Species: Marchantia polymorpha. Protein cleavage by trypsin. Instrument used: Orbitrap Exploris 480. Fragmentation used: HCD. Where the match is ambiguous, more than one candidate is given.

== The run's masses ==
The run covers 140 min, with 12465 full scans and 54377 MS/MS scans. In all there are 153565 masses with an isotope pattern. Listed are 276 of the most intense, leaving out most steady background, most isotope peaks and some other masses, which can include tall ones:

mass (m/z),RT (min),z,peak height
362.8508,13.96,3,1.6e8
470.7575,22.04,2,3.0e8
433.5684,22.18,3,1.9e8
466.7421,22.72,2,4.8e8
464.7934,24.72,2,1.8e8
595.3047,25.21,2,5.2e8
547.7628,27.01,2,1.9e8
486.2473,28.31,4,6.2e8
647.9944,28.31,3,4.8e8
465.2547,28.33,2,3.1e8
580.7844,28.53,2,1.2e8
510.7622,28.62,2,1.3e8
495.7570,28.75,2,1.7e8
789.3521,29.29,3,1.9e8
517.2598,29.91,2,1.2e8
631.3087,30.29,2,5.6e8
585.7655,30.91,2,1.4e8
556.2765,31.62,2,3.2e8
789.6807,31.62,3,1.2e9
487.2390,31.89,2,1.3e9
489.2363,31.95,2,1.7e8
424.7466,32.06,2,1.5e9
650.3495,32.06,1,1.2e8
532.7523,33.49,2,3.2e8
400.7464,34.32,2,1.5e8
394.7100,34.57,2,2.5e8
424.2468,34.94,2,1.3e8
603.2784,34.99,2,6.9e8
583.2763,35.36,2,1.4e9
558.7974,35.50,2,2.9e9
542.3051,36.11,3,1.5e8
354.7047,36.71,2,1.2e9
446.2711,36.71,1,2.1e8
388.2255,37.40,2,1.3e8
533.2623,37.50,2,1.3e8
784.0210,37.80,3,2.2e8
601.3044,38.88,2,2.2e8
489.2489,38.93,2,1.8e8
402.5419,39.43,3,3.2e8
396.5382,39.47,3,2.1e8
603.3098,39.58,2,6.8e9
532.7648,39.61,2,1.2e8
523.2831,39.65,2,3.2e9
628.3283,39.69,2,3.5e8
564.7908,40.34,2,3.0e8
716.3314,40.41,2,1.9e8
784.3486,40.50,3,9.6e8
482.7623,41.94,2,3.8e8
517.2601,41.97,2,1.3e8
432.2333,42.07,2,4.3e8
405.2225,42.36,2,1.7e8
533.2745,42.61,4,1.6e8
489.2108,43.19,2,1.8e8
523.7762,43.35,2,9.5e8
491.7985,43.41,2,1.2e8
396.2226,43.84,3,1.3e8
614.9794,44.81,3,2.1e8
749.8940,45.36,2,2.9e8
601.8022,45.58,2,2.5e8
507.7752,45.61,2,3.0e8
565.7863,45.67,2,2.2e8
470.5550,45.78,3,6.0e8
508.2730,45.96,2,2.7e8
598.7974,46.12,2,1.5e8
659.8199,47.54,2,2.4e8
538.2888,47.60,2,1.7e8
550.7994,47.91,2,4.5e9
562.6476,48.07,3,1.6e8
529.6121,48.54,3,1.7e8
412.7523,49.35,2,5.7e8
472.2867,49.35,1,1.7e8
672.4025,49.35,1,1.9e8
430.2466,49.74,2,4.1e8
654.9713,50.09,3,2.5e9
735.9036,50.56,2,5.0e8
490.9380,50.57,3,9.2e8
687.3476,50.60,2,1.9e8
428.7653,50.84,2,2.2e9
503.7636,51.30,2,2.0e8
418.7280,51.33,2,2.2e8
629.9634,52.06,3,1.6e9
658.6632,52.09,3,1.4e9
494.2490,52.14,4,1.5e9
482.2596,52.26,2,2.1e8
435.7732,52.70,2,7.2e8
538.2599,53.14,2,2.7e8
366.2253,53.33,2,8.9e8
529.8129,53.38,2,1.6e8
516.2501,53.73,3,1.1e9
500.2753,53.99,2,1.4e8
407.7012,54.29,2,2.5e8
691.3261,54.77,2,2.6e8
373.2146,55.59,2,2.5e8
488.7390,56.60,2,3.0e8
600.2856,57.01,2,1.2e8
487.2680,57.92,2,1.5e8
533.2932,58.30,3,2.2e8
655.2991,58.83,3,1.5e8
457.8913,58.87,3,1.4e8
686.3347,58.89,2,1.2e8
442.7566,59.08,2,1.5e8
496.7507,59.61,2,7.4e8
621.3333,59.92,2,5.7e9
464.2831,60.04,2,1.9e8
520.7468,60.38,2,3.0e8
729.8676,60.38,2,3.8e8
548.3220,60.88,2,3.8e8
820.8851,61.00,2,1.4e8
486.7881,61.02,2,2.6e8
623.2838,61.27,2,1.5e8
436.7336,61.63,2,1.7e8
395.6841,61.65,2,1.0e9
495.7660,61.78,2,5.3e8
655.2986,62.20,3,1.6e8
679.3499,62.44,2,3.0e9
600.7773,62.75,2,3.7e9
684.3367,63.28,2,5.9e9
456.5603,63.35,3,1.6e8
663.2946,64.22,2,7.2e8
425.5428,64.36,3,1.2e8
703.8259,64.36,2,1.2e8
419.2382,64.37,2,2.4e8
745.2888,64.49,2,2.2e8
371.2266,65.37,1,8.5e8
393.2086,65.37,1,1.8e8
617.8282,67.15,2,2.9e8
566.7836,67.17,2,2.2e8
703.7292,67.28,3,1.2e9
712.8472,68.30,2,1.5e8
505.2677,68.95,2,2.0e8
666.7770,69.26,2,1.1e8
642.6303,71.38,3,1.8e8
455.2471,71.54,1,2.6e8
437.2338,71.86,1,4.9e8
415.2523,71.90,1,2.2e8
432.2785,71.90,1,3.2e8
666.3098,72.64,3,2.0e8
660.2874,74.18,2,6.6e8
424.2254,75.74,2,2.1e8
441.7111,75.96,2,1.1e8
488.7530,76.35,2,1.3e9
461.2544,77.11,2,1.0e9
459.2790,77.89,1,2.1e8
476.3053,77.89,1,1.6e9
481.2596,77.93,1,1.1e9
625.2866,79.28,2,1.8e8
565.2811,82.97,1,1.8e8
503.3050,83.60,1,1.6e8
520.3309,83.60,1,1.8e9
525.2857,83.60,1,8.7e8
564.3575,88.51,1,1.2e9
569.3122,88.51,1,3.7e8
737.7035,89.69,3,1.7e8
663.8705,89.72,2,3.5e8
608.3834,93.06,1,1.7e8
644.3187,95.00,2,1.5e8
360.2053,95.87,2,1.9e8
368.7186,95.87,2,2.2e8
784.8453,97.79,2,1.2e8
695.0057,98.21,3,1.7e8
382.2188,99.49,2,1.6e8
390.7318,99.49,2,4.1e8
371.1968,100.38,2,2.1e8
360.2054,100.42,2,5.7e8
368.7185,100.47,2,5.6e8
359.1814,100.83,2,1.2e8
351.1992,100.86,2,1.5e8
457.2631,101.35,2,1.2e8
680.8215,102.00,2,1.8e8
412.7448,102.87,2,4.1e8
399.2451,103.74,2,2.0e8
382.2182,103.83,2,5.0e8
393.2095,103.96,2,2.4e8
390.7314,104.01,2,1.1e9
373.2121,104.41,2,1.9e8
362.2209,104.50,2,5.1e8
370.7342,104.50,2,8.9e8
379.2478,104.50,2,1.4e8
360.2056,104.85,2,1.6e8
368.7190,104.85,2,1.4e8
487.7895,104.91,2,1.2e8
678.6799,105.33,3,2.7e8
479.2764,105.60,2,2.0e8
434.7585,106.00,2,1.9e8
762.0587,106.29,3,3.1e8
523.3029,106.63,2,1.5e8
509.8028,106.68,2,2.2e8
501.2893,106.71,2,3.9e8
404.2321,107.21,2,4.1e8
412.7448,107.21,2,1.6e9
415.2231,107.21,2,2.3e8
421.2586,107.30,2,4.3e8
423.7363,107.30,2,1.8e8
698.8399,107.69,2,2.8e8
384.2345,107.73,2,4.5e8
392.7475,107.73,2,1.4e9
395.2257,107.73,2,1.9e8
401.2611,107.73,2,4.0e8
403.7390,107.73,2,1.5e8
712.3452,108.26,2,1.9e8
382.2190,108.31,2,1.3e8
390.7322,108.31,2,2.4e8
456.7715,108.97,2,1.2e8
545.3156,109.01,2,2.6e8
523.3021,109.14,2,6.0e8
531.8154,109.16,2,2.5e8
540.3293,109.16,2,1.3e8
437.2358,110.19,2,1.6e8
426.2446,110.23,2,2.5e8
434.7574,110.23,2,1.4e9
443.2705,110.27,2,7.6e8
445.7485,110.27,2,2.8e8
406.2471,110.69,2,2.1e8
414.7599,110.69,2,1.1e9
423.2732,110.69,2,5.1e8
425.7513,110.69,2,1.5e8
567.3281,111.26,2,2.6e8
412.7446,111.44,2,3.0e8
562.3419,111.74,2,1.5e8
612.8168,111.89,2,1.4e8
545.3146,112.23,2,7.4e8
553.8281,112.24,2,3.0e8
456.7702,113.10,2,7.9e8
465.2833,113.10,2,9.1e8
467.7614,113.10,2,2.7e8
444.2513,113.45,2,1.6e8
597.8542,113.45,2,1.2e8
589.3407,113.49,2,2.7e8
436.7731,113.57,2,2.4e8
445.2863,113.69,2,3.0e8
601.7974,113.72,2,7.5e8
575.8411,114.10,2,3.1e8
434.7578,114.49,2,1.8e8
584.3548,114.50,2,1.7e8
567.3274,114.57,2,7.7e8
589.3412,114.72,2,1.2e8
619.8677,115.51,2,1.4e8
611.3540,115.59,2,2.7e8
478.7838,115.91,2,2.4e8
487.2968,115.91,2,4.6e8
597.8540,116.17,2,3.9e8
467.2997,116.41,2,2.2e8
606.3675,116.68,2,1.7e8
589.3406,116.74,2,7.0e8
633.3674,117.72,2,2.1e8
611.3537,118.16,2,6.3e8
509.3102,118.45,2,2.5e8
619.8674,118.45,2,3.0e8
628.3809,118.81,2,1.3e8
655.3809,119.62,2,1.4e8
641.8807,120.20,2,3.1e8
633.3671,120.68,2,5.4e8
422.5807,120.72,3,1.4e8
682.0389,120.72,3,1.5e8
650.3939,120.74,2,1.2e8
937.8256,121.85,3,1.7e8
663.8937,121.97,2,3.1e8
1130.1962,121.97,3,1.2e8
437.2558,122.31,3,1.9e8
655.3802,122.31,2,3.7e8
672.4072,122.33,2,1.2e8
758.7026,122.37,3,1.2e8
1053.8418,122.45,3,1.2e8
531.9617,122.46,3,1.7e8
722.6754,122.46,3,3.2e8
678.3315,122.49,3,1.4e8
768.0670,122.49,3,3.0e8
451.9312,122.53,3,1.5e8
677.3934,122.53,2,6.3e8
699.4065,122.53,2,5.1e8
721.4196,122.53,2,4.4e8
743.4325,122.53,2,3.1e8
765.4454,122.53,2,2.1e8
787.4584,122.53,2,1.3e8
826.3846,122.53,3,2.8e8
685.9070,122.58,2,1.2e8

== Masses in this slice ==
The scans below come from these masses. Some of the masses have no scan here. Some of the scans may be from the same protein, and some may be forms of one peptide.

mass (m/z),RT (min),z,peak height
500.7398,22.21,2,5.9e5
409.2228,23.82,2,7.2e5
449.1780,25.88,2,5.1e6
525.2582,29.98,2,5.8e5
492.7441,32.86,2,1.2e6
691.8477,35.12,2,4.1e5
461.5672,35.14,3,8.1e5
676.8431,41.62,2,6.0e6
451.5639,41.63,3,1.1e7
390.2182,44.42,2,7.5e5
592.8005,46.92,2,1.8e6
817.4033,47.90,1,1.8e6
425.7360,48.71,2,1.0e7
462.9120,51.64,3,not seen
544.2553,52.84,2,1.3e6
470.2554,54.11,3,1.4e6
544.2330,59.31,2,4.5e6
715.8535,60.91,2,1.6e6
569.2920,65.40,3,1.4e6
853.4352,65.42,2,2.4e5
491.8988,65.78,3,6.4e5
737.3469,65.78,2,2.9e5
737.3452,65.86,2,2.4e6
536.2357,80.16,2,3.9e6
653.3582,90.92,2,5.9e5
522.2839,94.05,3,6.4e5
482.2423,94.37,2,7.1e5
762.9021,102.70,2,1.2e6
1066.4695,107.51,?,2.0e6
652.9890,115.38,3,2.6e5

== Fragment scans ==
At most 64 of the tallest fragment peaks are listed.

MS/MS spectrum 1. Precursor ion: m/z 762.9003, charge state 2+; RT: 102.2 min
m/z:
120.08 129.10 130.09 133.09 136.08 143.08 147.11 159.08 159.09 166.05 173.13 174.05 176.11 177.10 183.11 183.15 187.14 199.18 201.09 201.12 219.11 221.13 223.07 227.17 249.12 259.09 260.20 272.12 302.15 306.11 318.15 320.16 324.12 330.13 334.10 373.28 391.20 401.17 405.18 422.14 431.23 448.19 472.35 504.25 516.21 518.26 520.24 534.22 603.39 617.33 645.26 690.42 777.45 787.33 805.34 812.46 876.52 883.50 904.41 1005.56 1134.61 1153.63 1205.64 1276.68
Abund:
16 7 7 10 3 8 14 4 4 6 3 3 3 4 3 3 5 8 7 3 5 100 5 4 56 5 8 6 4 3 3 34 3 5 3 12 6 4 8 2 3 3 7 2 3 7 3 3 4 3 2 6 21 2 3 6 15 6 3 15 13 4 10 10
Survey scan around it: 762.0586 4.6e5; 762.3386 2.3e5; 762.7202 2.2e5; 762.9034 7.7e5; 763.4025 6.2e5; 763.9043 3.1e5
Marked peaks:
147.11  y1
260.20  y2
373.28  y3
472.35  y4
603.39  y5
690.42  y6
777.45  y7
876.52  y8
1005.56  y9
1134.61  y10
1205.64  y11
1276.68  y12
249.12  b2
320.16  b3
391.20  b4
520.24  b5
129.10  y1-H2O
130.09  y1-NH3
302.15  b3-H2O
904.41  b9-H2O
221.13  a2
143.08  int. AA
199.18  int. LI-CO
201.09  int. AE
219.11  int. FA
227.17  int. LI
259.09  int. EE
272.12  int. AAE
306.11  int. SSM
318.15  int. SMV
330.13  int. AEE
401.17  int. AAEE
405.18  int. VSSM
431.23  int. SMVL
120.08  F immonium
Interpretation: TFAAEEVSSMVLIK (near certain, 99%)
Source protein: Uncharacterized protein (AXG93_3506s1130, A0A176VKF2)

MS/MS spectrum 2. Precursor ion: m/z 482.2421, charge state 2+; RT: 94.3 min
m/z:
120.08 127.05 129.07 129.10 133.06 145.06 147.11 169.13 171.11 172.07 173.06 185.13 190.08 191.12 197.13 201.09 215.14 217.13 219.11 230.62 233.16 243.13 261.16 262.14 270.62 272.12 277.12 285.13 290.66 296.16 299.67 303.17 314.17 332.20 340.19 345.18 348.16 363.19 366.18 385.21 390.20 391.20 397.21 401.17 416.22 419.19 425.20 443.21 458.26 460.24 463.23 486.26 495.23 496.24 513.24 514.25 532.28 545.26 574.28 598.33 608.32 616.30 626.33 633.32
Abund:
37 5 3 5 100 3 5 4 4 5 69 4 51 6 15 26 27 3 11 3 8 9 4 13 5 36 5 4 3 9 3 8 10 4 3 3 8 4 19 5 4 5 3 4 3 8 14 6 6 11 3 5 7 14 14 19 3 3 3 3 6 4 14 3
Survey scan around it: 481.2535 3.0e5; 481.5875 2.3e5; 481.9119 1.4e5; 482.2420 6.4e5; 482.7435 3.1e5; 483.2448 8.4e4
Marked peaks:
133.06  y1
190.08  y2
303.17  y3
243.13  b2
314.17  b3
443.21  b4
514.25  b5
172.07  y2-H2O
173.06  y2-NH3
296.16  b3-H2O
425.20  b4-H2O
496.24  b5-H2O
215.14  a2
486.26  a5
171.11  int. LG
185.13  int. IA
191.12  int. AF-CO
201.09  int. AE
219.11  int. AF
233.16  int. FL-CO
261.16  int. FL
272.12  int. AEA
332.20  int. AFL
385.21  int. IAEA
419.19  int. AEAF
120.08  F immonium
Interpretation: EIAEAFLGN (near certain, 99%)
Source protein: Uncharacterized protein (AXG93_3506s1130, A0A176VKF2)

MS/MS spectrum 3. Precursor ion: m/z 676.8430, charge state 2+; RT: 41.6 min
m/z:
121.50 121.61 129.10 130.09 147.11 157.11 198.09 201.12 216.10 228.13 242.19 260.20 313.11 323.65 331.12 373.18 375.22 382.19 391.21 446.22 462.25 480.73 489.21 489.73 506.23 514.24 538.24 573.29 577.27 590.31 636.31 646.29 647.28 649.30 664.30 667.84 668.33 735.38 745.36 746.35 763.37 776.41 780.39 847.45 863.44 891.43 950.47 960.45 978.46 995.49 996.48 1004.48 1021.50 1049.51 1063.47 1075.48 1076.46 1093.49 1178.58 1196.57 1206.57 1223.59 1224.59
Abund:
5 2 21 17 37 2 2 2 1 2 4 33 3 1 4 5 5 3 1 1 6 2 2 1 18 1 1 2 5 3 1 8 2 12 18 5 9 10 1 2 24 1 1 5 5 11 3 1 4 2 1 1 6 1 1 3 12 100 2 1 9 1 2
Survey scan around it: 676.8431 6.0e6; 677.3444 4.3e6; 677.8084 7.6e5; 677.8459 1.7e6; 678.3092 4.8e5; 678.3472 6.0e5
Marked peaks:
147.11  y1
260.20  y2
375.22  y3
462.25  y4
590.31  y5
776.41  y7
847.45  y8
1049.51  y10
1196.57  y11
391.21  b3
506.23  b4
577.27  b5
664.30  b6
763.37  b7
382.19  b7^2
891.43  b8
446.22  b8^2
978.46  b9
489.73  b9^2
1093.49  b10
1206.57  b11
129.10  y1-H2O
130.09  y1-NH3
242.19  y2-H2O
573.29  y5-NH3
489.21  b4-NH3
646.29  b6-H2O
647.28  b6-NH3
323.65  b6-H2O^2
745.36  b7-H2O
746.35  b7-NH3
373.18  b7-H2O^2
960.45  b9-H2O
480.73  b9-H2O^2
1075.48  b10-H2O
1076.46  b10-NH3
538.24  b10-H2O^2
636.31  a6
735.38  a7
863.44  a8
950.47  a9
1178.58  a11
667.84  parent-H2O^2
668.33  parent-NH3^2
198.09  int. QS-H2O
216.10  int. QS
228.13  int. VQ
313.11  int. QSD-H2O
331.12  int. QSD
Interpretation: RFSDASVQSDIK (near certain, 99%)
Source protein: Uncharacterized protein (AXG93_3506s1130, A0A176VKF2)

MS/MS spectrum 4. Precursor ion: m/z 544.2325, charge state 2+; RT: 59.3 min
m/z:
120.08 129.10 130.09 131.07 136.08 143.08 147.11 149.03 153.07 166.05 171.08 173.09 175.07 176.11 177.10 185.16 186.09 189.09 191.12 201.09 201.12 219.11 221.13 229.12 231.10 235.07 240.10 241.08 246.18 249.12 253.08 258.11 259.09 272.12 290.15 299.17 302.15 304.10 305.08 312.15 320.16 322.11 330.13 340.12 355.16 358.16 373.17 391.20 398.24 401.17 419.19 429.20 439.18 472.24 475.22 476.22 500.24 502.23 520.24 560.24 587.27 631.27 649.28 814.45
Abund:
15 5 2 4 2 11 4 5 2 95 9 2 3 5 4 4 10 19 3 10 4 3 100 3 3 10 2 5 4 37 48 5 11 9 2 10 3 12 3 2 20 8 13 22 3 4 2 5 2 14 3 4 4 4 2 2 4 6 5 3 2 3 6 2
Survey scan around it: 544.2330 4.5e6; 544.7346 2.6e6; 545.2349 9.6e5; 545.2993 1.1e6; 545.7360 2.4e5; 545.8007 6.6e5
Compared with scan 1, the neutral mass is about 437.34 Da lighter. Shared peaks include scan 1's b2, b3, b4 and b5. Moved by the same mass: scan 1's y5 to 166.05 (y1 here), y6 to 253.08 (y2 here), y7 to 340.12 (y3 here), y8 to 439.18 (y4 here).
Marked peaks:
166.05  y1
253.08  y2
340.12  y3
439.18  y4
249.12  b2
320.16  b3
391.20  b4
520.24  b5
649.28  b6
189.09  y2-CH4SO
235.07  y2-H2O
322.11  y3-H2O
302.15  b3-H2O
502.23  b5-H2O
631.27  b6-H2O
221.13  a2
143.08  int. AA
173.09  int. AE-CO
175.07  int. SS
191.12  int. FA-CO
201.09  int. AE
201.12  int. EV-CO
219.11  int. FA
229.12  int. EV
231.10  int. EE-CO
241.08  int. EE-H2O
259.09  int. EE
272.12  int. AAE
290.15  int. FAA
330.13  int. AEE
358.16  int. EEV
401.17  int. AAEE
419.19  int. FAAE
429.20  int. AEEV
120.08  F immonium
Interpretation: TFAAEEVSSM[Oxidation] (near certain, 99%)
Source protein: Uncharacterized protein (AXG93_3506s1130, A0A176VKF2)

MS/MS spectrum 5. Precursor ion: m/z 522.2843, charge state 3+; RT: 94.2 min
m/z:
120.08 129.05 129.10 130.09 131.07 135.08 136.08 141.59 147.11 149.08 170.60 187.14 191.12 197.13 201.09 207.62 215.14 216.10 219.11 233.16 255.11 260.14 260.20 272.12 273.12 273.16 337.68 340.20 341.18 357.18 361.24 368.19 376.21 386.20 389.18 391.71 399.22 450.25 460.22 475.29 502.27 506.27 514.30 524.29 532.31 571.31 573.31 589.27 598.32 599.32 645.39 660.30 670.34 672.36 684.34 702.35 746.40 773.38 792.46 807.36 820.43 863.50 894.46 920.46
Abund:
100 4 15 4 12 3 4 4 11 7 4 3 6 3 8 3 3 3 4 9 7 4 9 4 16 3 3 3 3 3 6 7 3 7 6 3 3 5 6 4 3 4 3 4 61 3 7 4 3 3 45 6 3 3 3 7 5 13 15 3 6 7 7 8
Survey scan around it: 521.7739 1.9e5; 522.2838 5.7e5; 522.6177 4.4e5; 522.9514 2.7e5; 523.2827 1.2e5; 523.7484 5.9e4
Marked peaks:
147.11  y1
260.20  y2
361.24  y3
475.29  y4
532.31  y5
645.39  y6
792.46  y7
863.50  y8
260.14  b2
389.18  b3
502.27  b4
573.31  b5
702.35  b6
773.38  b7
920.46  b8
129.10  y1-H2O
130.09  y1-NH3
514.30  y5-H2O
684.34  b6-H2O
187.14  int. TI-CO
191.12  int. AF-CO
197.13  int. TI-H2O
201.09  int. AE
215.14  int. TI
216.10  int. NT
219.11  int. AF
255.11  int. GNT-H2O
272.12  int. AEA
273.12  int. GNT
386.20  int. LGNT
120.08  F immonium
Interpretation: MKEIAEAFLGNTIK (near certain, 99%)
Source protein: Uncharacterized protein (AXG93_3506s1130, A0A176VKF2)

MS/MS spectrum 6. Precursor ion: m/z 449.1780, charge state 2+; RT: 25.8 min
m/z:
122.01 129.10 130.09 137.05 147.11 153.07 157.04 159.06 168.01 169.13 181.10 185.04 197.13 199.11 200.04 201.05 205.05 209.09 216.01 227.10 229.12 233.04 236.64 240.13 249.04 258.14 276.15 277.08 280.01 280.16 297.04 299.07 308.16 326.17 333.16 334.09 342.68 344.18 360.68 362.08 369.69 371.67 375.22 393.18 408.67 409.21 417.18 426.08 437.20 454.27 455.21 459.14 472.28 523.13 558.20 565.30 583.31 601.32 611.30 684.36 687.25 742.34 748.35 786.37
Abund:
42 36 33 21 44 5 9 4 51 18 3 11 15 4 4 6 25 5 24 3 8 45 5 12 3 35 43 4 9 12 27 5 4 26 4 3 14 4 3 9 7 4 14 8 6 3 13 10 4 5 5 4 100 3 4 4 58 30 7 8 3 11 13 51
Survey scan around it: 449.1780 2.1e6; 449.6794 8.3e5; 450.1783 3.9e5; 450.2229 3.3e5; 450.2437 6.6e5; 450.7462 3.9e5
Marked peaks:
147.11  y1
276.15  y2
375.22  y3
472.28  y4
236.64  y4^2
601.32  y5
748.35  y6
297.04  b2
426.08  b3
523.13  b4
129.10  y1-H2O
130.09  y1-NH3
258.14  y2-H2O
454.27  y4-H2O
583.31  y5-H2O
684.36  y6-CH4SO
233.04  b2-CH4SO
362.08  b3-CH4SO
459.14  b4-CH4SO
558.20  b5-CH4SO
687.25  b6-CH4SO
122.01  a1
417.18  parent-CH4SO^2
169.13  int. PV-CO
197.13  int. PV
199.11  int. EP-CO
209.09  int. EP-H2O
227.10  int. EP
229.12  int. VE
277.08  int. M[Oxidation]E
308.16  int. EPV-H2O
326.17  int. EPV
455.21  int. EPVE
Interpretation: C[Methylthio]M[Oxidation]EPVEK (near certain, 99%)
Source protein: Uncharacterized protein (AXG93_3506s1130, A0A176VKF2)

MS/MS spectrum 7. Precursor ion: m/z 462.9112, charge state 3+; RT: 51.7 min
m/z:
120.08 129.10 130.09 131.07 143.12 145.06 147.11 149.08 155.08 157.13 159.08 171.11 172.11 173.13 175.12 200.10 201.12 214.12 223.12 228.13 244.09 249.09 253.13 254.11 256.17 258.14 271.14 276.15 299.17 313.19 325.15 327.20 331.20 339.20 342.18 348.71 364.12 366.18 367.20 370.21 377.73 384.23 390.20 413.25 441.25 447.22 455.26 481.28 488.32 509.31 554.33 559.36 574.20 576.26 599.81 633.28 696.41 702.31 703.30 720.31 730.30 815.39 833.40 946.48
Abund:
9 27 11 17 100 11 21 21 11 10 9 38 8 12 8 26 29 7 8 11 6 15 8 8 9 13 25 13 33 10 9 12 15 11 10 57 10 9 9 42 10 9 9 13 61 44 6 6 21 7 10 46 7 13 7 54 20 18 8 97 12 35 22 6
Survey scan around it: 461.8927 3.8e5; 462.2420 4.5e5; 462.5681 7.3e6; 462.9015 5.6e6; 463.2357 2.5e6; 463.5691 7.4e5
Marked peaks:
147.11  y1
276.15  y2
390.20  y3
447.22  y4
576.26  y5
633.28  y6
720.31  y7
833.40  y8
946.48  y9
171.11  b2
299.17  b3
370.21  b4
441.25  b5
554.33  b6
129.10  y1-H2O
130.09  y1-NH3
258.14  y2-H2O
702.31  y7-H2O
703.30  y7-NH3
815.39  y8-H2O
599.81  y12-H2O^2
143.12  a2
413.25  a5
145.06  int. SG
172.11  int. QA-CO
173.13  int. LS-CO
200.10  int. QA
201.12  int. LS
228.13  int. VQ
244.09  int. NE
256.17  int. AAI
271.14  int. QAA
384.23  int. QAAI
Interpretation: AVQAAILSGEGNEK (near certain, 99%)
Source protein: Uncharacterized protein (AXG93_3506s1130, A0A176VKF2)

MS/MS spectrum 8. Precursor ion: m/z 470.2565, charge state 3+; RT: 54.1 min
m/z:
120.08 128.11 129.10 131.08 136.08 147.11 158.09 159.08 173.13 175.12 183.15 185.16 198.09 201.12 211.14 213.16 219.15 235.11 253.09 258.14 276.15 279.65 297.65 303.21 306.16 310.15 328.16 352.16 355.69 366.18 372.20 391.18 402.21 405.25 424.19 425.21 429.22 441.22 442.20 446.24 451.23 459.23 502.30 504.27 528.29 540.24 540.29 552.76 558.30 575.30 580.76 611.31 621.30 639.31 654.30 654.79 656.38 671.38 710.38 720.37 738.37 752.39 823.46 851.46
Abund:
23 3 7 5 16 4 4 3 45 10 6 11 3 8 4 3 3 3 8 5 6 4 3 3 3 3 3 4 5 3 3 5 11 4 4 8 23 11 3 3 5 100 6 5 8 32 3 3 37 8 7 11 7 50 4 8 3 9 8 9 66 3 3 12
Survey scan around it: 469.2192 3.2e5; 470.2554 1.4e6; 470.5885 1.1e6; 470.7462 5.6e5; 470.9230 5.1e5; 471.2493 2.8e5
Marked peaks:
175.12  y1
402.21  y4
459.23  y5
558.30  y6
279.65  y6^2
671.38  y7
425.21  b4
540.24  b5
639.31  b6
738.37  b7
851.46  b8
158.09  y1-NH3
328.16  y3-NH3
441.22  y5-H2O
442.20  y5-NH3
540.29  y6-H2O
621.30  b6-H2O
720.37  b7-H2O
611.31  a6
710.38  a7
823.46  a8
173.13  int. SI-CO
185.16  int. VL-CO
201.12  int. SI
213.16  int. VL
253.09  int. HD
352.16  int. HDV
366.18  int. IHD
451.23  int. HDVV
Interpretation: SSIHDVVLVGGST[Dehydrated]R (toss-up, 50%); SSIHDVVLVGGS[Dehydrated]TR (toss-up, 40%)
These differ only in where the modification sits.
Source protein: Uncharacterized protein (AXG93_3506s1130, A0A176VKF2)

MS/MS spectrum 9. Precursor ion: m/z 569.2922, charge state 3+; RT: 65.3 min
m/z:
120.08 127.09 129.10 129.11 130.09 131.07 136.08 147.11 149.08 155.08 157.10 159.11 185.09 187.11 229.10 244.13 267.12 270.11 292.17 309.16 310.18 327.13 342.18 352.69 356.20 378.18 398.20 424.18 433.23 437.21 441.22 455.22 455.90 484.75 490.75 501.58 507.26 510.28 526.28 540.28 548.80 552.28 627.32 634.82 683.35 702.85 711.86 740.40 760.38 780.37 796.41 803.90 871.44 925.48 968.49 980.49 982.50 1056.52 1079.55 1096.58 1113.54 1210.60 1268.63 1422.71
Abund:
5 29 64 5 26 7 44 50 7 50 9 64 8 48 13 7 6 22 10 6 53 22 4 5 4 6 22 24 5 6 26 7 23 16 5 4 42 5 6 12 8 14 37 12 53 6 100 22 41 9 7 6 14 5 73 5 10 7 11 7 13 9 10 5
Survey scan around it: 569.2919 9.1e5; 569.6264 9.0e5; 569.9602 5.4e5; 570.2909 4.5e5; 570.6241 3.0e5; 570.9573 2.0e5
Marked peaks:
147.11  y1
310.18  y2
441.22  y3
540.28  y4
627.32  y5
740.40  y6
871.44  y7
968.49  y8
484.75  y8^2
1096.58  y9
548.80  y9^2
1268.63  y11
634.82  y11^2
683.35  y12^2
1422.71  y13
711.86  y13^2
760.38  y14^2
507.26  y14^3
803.90  y15^2
187.11  b2
1079.55  b11
129.10  y1-H2O
130.09  y1-NH3
292.17  y2-H2O
702.85  y13-H2O^2
159.11  a2
127.09  int. PG-CO
155.08  int. PG
157.10  int. SP-CO
185.09  int. SP
229.10  int. PM
244.13  int. DK
270.11  int. PGD
309.16  int. PGPG
327.13  int. GPGD
342.18  int. PMI
398.20  int. PGDK
424.18  int. PGPGD
552.28  int. PGPGDK
136.08  Y immonium
Interpretation: VSPGPGDKPMISVMYK (near certain, 99%)
Source protein: Uncharacterized protein (AXG93_3506s1130, A0A176VKF2)

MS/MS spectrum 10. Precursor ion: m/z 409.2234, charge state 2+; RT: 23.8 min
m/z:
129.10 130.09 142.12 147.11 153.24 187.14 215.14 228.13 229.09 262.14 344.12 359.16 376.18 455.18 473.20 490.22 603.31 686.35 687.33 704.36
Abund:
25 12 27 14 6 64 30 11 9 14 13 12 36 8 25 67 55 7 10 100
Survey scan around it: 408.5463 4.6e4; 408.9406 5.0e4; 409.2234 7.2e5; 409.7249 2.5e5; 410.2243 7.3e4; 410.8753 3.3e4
Marked peaks:
147.11  y1
262.14  y2
376.18  y3
490.22  y4
603.31  y5
704.36  y6
215.14  b2
129.10  y1-H2O
130.09  y1-NH3
359.16  y3-NH3
473.20  y4-NH3
686.35  y6-H2O
687.33  y6-NH3
187.14  a2
228.13  int. IN
229.09  int. NN
344.12  int. NND
Interpretation: ITINNDK (near certain, 99%)
Source protein: a variant or close relative of Uncharacterized protein (AXG93_3506s1130, A0A176VKF2)

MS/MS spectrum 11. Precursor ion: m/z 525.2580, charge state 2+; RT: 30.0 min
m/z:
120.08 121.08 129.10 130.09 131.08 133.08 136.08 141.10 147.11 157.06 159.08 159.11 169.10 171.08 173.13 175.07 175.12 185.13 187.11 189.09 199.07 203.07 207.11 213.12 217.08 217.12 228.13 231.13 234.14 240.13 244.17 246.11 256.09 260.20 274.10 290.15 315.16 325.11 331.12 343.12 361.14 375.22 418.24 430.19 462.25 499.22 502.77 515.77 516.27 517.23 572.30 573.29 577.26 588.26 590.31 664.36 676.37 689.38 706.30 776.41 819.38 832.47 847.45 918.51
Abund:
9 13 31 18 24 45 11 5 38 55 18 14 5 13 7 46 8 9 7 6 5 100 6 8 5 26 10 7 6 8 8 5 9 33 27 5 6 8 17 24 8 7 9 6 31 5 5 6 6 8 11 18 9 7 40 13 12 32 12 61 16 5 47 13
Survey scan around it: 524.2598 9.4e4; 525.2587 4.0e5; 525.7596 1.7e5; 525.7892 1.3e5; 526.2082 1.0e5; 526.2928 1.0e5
Relative to scan 3, the neutral mass is about 303.17 Da lighter. The peaks in common include that scan's y1, y2, y3, y4, y5, y7 and y8. Moved by the same mass: that scan's b4 to 203.07 (b2 here), b5 to 274.10 (b3 here), b6 to 361.14 (b4 here), b8 to 588.26 (b6 here).
Marked peaks:
147.11  y1
260.20  y2
375.22  y3
462.25  y4
590.31  y5
689.38  y6
776.41  y7
847.45  y8
203.07  b2
274.10  b3
361.14  b4
588.26  b6
129.10  y1-H2O
130.09  y1-NH3
572.30  y5-H2O
573.29  y5-NH3
256.09  b3-H2O
343.12  b4-H2O
175.07  a2
246.11  a3
131.08  int. AS-CO
159.08  int. AS
159.11  int. SV-CO
169.10  int. SV-H2O
187.11  int. SV
228.13  int. VQ
315.16  int. SVQ
331.12  int. QSD
430.19  int. VQSD
Interpretation: SDASVQSDIK (near certain, 99%)
Source protein: Uncharacterized protein (AXG93_3506s1130, A0A176VKF2)

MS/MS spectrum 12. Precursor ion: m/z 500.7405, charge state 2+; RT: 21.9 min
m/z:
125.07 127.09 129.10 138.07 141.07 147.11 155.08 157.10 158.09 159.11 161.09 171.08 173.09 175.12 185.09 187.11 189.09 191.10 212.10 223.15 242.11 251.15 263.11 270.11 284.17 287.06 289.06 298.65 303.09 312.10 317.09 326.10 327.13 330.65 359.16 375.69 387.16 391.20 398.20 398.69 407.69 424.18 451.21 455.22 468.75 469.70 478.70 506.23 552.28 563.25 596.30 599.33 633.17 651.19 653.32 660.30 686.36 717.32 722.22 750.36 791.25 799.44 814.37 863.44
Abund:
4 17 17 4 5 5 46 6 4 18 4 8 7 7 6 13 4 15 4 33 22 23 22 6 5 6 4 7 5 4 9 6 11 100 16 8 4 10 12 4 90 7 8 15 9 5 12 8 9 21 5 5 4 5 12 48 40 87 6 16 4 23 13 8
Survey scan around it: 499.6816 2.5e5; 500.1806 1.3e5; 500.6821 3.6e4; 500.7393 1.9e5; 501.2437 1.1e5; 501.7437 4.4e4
Relative to scan 9, the neutral mass is about 705.39 Da lighter. Shared peaks include scan 9's b2. Moved by the same mass, divided by the ion's charge: scan 9's y8 to 263.11 (y2 here), y9 to 391.20 (y3 here), y11 to 563.25 (y5 here), y12^2 to 330.65 (y6^2 here), y13 to 717.32 (y7 here).
Marked peaks:
263.11  y2
391.20  y3
506.23  y4
563.25  y5
660.30  y6
330.65  y6^2
717.32  y7
359.16  y7^2
814.37  y8
407.69  y8^2
451.21  y9^2
187.11  b2
596.30  y6-CH4SO
298.65  y6-CH4SO^2
653.32  y7-CH4SO
375.69  y8-CH4SO^2
398.69  y8-H2O^2
159.11  a2
127.09  int. PG-CO
155.08  int. PG
157.10  int. SP-CO
185.09  int. SP
212.10  int. GPG
242.11  int. SPG
270.11  int. PGD
327.13  int. GPGD
398.20  int. PGDK
424.18  int. PGPGD
552.28  int. PGPGDK
Interpretation: VSPGPGDKPM[Oxidation] (near certain, 98%)
Source protein: Uncharacterized protein (AXG93_3506s1130, A0A176VKF2)

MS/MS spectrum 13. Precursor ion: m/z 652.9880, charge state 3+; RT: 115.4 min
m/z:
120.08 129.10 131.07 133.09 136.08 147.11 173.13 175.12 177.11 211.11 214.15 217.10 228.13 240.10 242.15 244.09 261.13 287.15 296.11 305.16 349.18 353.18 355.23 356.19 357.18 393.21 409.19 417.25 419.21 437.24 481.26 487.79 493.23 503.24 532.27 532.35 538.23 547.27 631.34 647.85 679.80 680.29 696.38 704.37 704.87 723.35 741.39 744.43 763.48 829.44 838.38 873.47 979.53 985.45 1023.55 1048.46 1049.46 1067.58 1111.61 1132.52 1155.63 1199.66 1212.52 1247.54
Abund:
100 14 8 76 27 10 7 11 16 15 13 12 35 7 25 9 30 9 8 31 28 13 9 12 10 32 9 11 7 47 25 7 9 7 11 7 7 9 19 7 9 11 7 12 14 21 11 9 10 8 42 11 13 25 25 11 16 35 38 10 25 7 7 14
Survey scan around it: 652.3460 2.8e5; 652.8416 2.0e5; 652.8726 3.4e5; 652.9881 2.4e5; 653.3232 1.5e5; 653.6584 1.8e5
Marked peaks:
147.11  y1
296.11  y2
409.19  y3
538.23  y4
723.35  y6
838.38  y7
985.45  y8
493.23  y8^2
1132.52  y9
1247.54  y10
228.13  b2
356.19  b3
129.10  y1-H2O
211.11  b2-NH3
355.23  int. QLL
357.18  int. LQD
120.08  F immonium
Interpretation: VQQLLQDFFN[Deamidated]GKELC[Methylthio]K (near certain, 99%)
Source protein: Uncharacterized protein (AXG93_3506s1130, A0A176VKF2)

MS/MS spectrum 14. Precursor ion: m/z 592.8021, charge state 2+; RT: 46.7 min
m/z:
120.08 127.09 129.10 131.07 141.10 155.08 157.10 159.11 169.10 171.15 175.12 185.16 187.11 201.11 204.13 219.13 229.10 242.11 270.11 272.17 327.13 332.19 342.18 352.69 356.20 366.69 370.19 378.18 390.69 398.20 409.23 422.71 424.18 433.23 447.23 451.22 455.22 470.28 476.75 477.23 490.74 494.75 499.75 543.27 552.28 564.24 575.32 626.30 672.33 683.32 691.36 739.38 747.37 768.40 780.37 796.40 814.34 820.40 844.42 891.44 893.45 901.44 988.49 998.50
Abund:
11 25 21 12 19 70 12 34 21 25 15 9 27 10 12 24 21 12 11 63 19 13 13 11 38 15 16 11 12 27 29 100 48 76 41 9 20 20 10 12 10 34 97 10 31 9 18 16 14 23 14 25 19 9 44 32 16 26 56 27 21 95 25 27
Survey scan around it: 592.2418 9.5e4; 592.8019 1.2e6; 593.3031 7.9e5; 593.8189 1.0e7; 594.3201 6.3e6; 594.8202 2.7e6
Compared with scan 9, this peptide measures about 521.27 Da lighter. The peaks in common include that scan's b2. Moved by the same mass, divided by the ion's charge: scan 9's y6 to 219.13 (y2 here), y8 to 447.23 (y4 here), y9 to 575.32 (y5 here), y11 to 747.37 (y7 here), y12^2 to 422.71 (y8^2 here).
Marked peaks:
219.13  y2
447.23  y4
575.32  y5
747.37  y7
844.42  y8
422.71  y8^2
901.44  y9
451.22  y9^2
998.50  y10
499.75  y10^2
543.27  y11^2
187.11  b2
490.74  y10-H2O^2
169.10  b2-H2O
159.11  a2
242.11  int. SPG
270.11  int. PGD
327.13  int. GPGD
342.18  int. PMI
398.20  int. PGDK
424.18  int. PGPGD
470.28  int. KPMI
552.28  int. PGPGDK
626.30  int. PGDKPM
Interpretation: VSPGPGDKPMIS (near certain, 99%)
Source protein: Uncharacterized protein (AXG93_3506s1130, A0A176VKF2)

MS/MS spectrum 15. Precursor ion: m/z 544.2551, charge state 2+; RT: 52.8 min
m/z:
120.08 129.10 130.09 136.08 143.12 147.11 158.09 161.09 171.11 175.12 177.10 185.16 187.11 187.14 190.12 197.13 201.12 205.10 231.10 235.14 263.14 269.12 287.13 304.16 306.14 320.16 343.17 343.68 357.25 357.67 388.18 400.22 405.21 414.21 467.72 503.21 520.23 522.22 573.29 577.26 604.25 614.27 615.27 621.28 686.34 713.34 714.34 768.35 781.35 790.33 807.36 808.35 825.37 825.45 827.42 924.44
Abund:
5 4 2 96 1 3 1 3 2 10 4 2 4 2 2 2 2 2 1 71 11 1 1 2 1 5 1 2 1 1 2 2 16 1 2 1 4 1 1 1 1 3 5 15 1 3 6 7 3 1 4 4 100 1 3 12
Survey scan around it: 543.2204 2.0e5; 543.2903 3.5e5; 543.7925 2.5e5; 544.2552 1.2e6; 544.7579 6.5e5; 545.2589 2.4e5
Marked peaks:
175.12  y1
304.16  y2
405.21  y3
520.23  y4
621.28  y5
768.35  y6
825.37  y7
924.44  y8
263.14  b2
320.16  b3
158.09  y1-NH3
287.13  y2-NH3
388.18  y3-NH3
503.21  y4-NH3
604.25  y5-NH3
807.36  y7-H2O
808.35  y7-NH3
235.14  a2
177.10  int. GF-CO
205.10  int. GF
231.10  int. TE
306.14  int. GFT
120.08  F immonium
136.08  Y immonium
Interpretation: YVGFTDTER (near certain, 99%)
Source protein: Uncharacterized protein (AXG93_3506s1130, A0A176VKF2)

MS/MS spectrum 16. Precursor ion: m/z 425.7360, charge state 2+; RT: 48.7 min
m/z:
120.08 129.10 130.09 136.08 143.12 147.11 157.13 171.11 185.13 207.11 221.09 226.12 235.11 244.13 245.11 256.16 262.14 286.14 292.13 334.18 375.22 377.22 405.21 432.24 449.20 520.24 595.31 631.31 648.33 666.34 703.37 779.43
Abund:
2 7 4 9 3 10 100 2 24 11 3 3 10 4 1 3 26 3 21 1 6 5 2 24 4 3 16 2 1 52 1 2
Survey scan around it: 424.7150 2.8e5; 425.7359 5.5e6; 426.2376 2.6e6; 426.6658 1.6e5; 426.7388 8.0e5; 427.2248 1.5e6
Marked peaks:
147.11  y1
262.14  y2
375.22  y3
432.24  y4
595.31  y5
666.34  y6
779.43  y7
185.13  b2
256.16  b3
129.10  y1-H2O
130.09  y1-NH3
244.13  y2-H2O
245.11  y2-NH3
648.33  y6-H2O
157.13  a2
143.12  int. GL-CO
171.11  int. GL
207.11  int. AY-CO
221.09  int. YG
235.11  int. AY
286.14  int. GLD
292.13  int. AYG
334.18  int. YGL
405.21  int. IAYG
449.20  int. YGLD
136.08  Y immonium
Interpretation: AIAYGLDK (near certain, 99%)
Source protein: Uncharacterized protein (AXG93_3506s1130, A0A176VKF2)

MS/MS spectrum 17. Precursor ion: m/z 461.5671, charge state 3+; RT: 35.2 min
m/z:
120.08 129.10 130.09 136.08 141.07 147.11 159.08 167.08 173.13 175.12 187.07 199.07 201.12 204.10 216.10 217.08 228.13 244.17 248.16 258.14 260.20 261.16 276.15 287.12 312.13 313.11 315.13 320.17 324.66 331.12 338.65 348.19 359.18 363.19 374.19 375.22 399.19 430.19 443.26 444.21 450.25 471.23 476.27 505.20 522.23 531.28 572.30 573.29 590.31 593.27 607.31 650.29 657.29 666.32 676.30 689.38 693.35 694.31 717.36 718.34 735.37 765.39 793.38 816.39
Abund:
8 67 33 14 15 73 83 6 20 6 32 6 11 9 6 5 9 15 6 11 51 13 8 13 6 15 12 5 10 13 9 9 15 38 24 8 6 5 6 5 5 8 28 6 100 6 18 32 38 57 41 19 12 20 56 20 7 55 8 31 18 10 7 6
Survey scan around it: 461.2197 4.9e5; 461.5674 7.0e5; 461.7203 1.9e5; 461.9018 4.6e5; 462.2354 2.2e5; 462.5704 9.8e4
Marked peaks:
147.11  y1
260.20  y2
375.22  y3
590.31  y5
689.38  y6
320.17  b2
522.23  b4
593.27  b5
694.31  b6
793.38  b7
129.10  y1-H2O
130.09  y1-NH3
572.30  y5-H2O
573.29  y5-NH3
505.20  b4-NH3
676.30  b6-H2O
338.65  b6-H2O^2
666.32  a6
765.39  a7
159.08  int. DA-CO
173.13  int. TV-CO
187.07  int. DA
201.12  int. TV
216.10  int. QS
228.13  int. VQ
313.11  int. QSD-H2O
331.12  int. QSD
430.19  int. VQSD
444.21  int. QSDI
136.08  Y immonium
Interpretation: RYSDATVQSDIK (near certain, 99%)
Source protein: a variant or close relative of Uncharacterized protein (AXG93_3506s1130, A0A176VKF2)

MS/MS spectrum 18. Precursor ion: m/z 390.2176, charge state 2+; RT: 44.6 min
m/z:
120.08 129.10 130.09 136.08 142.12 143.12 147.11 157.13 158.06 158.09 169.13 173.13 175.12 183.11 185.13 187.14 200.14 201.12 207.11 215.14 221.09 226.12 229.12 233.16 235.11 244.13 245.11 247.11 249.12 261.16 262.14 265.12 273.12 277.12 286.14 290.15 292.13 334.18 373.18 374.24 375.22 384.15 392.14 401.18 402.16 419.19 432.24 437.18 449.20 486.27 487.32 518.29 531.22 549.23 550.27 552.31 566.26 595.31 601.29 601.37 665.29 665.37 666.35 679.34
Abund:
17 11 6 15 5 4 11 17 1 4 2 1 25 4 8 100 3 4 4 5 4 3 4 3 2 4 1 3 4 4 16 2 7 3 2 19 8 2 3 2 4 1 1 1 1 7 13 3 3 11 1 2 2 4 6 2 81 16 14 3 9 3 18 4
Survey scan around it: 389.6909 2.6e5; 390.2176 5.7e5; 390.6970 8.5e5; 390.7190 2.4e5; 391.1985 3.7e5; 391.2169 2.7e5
Against scan 16, this peptide measures about 71.04 Da lighter. Shared peaks include that scan's y1, y2, y3, y4, y5 and y6. Shifted by that mass: scan 16's b3 to 185.13 (b2 here).
Marked peaks:
147.11  y1
262.14  y2
375.22  y3
432.24  y4
595.31  y5
666.35  y6
185.13  b2
518.29  b5
129.10  y1-H2O
130.09  y1-NH3
244.13  y2-H2O
245.11  y2-NH3
157.13  a2
286.14  int. GLD
292.13  int. AYG
334.18  int. YGL
449.20  int. YGLD
136.08  Y immonium
Interpretation: IAYGLDK (near certain, 99%)
Source protein: Uncharacterized protein (AXG93_3506s1130, A0A176VKF2)

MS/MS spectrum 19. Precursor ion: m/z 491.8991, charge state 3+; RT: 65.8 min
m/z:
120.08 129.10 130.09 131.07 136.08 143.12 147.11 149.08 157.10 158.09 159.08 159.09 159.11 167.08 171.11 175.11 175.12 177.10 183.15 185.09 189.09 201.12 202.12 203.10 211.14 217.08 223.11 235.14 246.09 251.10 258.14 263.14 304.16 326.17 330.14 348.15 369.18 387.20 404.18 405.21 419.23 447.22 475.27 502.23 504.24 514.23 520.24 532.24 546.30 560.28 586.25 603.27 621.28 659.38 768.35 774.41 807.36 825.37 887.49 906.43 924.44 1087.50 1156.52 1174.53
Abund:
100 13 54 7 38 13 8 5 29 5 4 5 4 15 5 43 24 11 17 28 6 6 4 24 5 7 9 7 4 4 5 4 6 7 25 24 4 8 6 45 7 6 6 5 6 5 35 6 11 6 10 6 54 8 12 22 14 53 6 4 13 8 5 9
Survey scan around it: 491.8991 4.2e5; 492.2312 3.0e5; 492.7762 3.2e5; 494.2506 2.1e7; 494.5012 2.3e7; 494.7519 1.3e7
Relative to scan 15, this peptide measures about 386.18 Da heavier. Recurring here: scan 15's y1, y2, y3, y4, y5, y6, y7 and y8.
Marked peaks:
175.12  y1
304.16  y2
405.21  y3
520.24  y4
621.28  y5
768.35  y6
825.37  y7
924.44  y8
1087.50  y9
1174.53  y10
203.10  b2
158.09  y1-NH3
387.20  y3-H2O
502.23  y4-H2O
603.27  y5-H2O
807.36  y7-H2O
404.18  y7-H2O^2
906.43  y8-H2O
1156.52  y10-H2O
185.09  b2-H2O
369.18  b4-H2O
532.24  b5-H2O
175.11  a2
129.10  int. VG-CO
157.10  int. VG
189.09  int. TD-CO
217.08  int. TD
223.11  int. SY-CO
235.14  int. YV-CO
251.10  int. SY
263.14  int. YV
330.14  int. PSY-H2O
348.15  int. PSY
447.22  int. PSYV
504.24  int. PSYVG
120.08  F immonium
136.08  Y immonium
Interpretation: TTPSYVGFTDTER (near certain, 99%)
Source protein: Uncharacterized protein (AXG93_3506s1130, A0A176VKF2)

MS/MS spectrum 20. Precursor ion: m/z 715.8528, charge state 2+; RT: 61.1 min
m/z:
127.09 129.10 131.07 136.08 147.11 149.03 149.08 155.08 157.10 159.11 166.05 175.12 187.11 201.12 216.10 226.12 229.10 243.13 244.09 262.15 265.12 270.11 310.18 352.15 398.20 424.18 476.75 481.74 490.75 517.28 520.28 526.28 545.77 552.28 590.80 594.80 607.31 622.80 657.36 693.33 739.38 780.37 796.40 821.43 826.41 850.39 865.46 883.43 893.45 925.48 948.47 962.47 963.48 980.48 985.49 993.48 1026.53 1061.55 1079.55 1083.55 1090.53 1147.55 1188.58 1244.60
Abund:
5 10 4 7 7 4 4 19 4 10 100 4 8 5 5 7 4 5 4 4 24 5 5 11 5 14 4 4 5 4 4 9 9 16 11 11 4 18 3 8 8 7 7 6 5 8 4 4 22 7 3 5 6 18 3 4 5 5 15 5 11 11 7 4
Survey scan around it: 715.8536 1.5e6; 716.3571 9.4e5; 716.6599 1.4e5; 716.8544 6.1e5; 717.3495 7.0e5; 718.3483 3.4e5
Relative to scan 12, this peptide measures about 430.22 Da heavier. Recurring here: scan 12's b2. Shifted by that mass, divided by the ion's charge: that scan's y2 to 693.33 (y6 here), y3 to 821.43 (y7 here), y5 to 993.48 (y9 here), y6 to 1090.53 (y10 here), y6^2 to 545.77 (y10^2 here).
Marked peaks:
166.05  y1
265.12  y2
352.15  y3
693.33  y6
821.43  y7
993.48  y9
1090.53  y10
545.77  y10^2
1147.55  y11
1244.60  y12
622.80  y12^2
187.11  b2
1079.55  b11
201.12  y2-CH4SO
1026.53  y10-CH4SO
1083.55  y11-CH4SO
590.80  y12-CH4SO^2
948.47  b10-H2O
1061.55  b11-H2O
159.11  a2
127.09  int. PG-CO
155.08  int. PG
229.10  int. PM
270.11  int. PGD
398.20  int. PGDK
424.18  int. PGPGD
552.28  int. PGPGDK
Interpretation: VSPGPGDKPMISVM[Oxidation] (near certain, 99%)
Source protein: Uncharacterized protein (AXG93_3506s1130, A0A176VKF2)

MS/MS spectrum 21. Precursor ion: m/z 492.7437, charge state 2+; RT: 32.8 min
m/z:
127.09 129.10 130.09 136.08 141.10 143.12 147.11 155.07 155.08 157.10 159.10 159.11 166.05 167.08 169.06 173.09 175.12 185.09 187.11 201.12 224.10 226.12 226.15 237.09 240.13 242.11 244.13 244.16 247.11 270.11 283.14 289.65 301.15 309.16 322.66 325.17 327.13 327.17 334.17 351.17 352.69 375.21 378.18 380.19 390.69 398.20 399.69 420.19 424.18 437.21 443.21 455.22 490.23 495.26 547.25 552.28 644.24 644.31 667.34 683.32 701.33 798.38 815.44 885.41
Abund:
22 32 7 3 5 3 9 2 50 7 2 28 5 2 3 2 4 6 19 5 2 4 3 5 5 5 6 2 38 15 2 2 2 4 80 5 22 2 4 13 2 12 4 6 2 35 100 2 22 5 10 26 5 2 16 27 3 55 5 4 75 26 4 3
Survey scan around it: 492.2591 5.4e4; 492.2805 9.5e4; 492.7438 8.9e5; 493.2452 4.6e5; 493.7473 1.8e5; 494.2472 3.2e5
Relative to scan 12, this peptide measures about 15.99 Da lighter. The peaks in common include scan 12's b2. Shifted by that mass: scan 12's y2 to 247.11, y3 to 375.21, y4 to 490.23, y5 to 547.25, y6 to 644.31.
Marked peaks:
247.11  y2
375.21  y3
490.23  y4
547.25  y5
644.31  y6
322.66  y6^2
701.33  y7
351.17  y7^2
798.38  y8
399.69  y8^2
885.41  y9
443.21  y9^2
187.11  b2
495.26  b6
683.32  y7-H2O
390.69  y8-H2O^2
159.11  a2
127.09  int. PG-CO
155.08  int. PG
157.10  int. SP-CO
167.08  int. SP-H2O
185.09  int. SP
224.10  int. SPG-H2O
226.15  int. KP
242.11  int. SPG
244.13  int. DK
270.11  int. PGD
301.15  int. GDK
309.16  int. PGPG
327.13  int. GPGD
398.20  int. PGDK
424.18  int. PGPGD
552.28  int. PGPGDK
Interpretation: VSPGPGDKPM (near certain, 99%)
Source protein: Uncharacterized protein (AXG93_3506s1130, A0A176VKF2)

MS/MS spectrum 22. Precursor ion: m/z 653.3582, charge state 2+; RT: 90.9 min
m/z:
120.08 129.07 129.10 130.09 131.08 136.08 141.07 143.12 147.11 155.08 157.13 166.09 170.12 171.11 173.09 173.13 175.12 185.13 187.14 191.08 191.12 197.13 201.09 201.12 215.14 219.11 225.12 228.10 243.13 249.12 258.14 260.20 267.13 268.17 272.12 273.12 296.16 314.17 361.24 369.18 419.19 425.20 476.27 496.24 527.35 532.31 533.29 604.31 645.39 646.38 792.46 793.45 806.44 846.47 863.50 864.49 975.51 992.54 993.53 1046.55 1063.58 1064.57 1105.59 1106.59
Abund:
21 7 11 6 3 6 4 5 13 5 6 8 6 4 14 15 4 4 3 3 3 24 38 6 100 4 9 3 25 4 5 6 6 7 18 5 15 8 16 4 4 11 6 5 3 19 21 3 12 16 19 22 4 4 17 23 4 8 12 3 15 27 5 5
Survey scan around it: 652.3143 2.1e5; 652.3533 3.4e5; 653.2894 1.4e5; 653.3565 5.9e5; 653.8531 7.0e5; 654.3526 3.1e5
Relative to scan 5, this peptide measures about 259.13 Da lighter. The peaks in common include scan 5's y1, y2, y3, y5, y6, y7 and y8. Shifted by that mass: scan 5's b4 to 243.13 (b2 here), b5 to 314.17 (b3 here).
Marked peaks:
147.11  y1
260.20  y2
361.24  y3
532.31  y5
645.39  y6
792.46  y7
863.50  y8
992.54  y9
1063.58  y10
243.13  b2
314.17  b3
129.10  y1-H2O
130.09  y1-NH3
846.47  y8-NH3
975.51  y9-NH3
1046.55  y10-NH3
225.12  b2-H2O
296.16  b3-H2O
425.20  b4-H2O
496.24  b5-H2O
215.14  a2
143.12  int. LG-CO
157.13  int. IA-CO
171.11  int. LG
173.09  int. AE-CO
185.13  int. IA
191.12  int. AF-CO
201.09  int. AE
219.11  int. AF
272.12  int. AEA
273.12  int. GNT
419.19  int. AEAF
120.08  F immonium
Interpretation: EIAEAFLGNTIK (very likely, 90%)
Source protein: Uncharacterized protein (AXG93_3506s1130, A0A176VKF2)

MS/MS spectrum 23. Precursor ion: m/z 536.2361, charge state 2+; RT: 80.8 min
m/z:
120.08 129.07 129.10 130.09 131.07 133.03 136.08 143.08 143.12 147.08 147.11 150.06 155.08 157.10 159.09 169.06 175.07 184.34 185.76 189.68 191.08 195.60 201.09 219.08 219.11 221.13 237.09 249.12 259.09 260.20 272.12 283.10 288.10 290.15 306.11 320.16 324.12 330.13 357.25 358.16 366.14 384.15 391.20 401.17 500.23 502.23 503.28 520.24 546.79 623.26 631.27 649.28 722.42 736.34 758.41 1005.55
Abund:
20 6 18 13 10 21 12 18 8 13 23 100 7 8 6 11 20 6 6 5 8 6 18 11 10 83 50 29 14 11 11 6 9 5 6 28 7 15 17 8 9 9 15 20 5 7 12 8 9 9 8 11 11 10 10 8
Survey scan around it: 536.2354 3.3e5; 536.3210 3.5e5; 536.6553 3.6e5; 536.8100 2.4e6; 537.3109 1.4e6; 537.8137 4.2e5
Relative to scan 4, the neutral mass is about 15.99 Da lighter. The peaks in common include scan 4's b2, b3, b4, b5 and b6. Moved by the same mass: that scan's y1 to 150.06, y2 to 237.09, y3 to 324.12.
Marked peaks:
150.06  y1
237.09  y2
324.12  y3
249.12  b2
320.16  b3
391.20  b4
520.24  b5
649.28  b6
219.08  y2-H2O
306.11  y3-H2O
502.23  b5-H2O
631.27  b6-H2O
221.13  a2
143.08  int. AA
147.08  int. SS-CO
175.07  int. SS
201.09  int. AE
219.11  int. FA
259.09  int. EE
272.12  int. AAE
290.15  int. FAA
330.13  int. AEE
358.16  int. EEV
401.17  int. AAEE
120.08  F immonium
Interpretation: TFAAEEVSSM (near certain, 99%)
Source protein: Uncharacterized protein (AXG93_3506s1130, A0A176VKF2)

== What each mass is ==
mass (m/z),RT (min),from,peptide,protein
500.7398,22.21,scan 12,VSPGPGDKPM[Oxidation],Uncharacterized protein (A0A176VKF2)
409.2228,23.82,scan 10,ITINNDK,a variant or close relative of Uncharacterized protein (A0A176VKF2)
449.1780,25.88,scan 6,C[Methylthio]M[Oxidation]EPVEK,Uncharacterized protein (A0A176VKF2)
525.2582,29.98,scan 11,SDASVQSDIK,Uncharacterized protein (A0A176VKF2)
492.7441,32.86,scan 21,VSPGPGDKPM,Uncharacterized protein (A0A176VKF2)
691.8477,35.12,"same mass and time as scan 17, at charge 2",RYSDATVQSDIK,a variant or close relative of Uncharacterized protein (A0A176VKF2)
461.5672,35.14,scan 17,RYSDATVQSDIK,a variant or close relative of Uncharacterized protein (A0A176VKF2)
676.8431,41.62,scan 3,RFSDASVQSDIK,Uncharacterized protein (A0A176VKF2)
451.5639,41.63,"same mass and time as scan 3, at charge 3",RFSDASVQSDIK,Uncharacterized protein (A0A176VKF2)
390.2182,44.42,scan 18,IAYGLDK,Uncharacterized protein (A0A176VKF2)
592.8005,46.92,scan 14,VSPGPGDKPMIS,Uncharacterized protein (A0A176VKF2)
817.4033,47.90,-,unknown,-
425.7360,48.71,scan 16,AIAYGLDK,Uncharacterized protein (A0A176VKF2)
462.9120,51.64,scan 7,AVQAAILSGEGNEK,Uncharacterized protein (A0A176VKF2)
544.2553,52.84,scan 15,YVGFTDTER,Uncharacterized protein (A0A176VKF2)
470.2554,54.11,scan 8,SSIHDVVLVGGST[Dehydrated]R (site uncertain),Uncharacterized protein (A0A176VKF2)
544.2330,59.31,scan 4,TFAAEEVSSM[Oxidation],Uncharacterized protein (A0A176VKF2)
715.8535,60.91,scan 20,VSPGPGDKPMISVM[Oxidation],Uncharacterized protein (A0A176VKF2)
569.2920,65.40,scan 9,VSPGPGDKPMISVMYK,Uncharacterized protein (A0A176VKF2)
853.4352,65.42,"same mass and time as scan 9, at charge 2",VSPGPGDKPMISVMYK,Uncharacterized protein (A0A176VKF2)
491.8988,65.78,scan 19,TTPSYVGFTDTER,Uncharacterized protein (A0A176VKF2)
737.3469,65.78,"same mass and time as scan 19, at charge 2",TTPSYVGFTDTER,Uncharacterized protein (A0A176VKF2)
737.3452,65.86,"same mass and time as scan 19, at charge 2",TTPSYVGFTDTER,Uncharacterized protein (A0A176VKF2)
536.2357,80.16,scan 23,TFAAEEVSSM,Uncharacterized protein (A0A176VKF2)
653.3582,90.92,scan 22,EIAEAFLGNTIK,Uncharacterized protein (A0A176VKF2)
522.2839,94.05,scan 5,MKEIAEAFLGNTIK,Uncharacterized protein (A0A176VKF2)
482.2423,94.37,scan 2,EIAEAFLGN,Uncharacterized protein (A0A176VKF2)
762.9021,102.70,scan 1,TFAAEEVSSMVLIK,Uncharacterized protein (A0A176VKF2)
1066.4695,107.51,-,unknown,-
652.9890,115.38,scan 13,VQQLLQDFFN[Deamidated]GKELC[Methylthio]K,Uncharacterized protein (A0A176VKF2)

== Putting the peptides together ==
- Scans 1, 2, 3, 4, 5, 6, 7, 8, 9, 10, 11, 12, 13, 14, 15, 16, 17, 18, 19, 20, 21, 22 and 23: 21 peptides of Uncharacterized protein (AXG93_3506s1130, A0A176VKF2) or of its close relatives.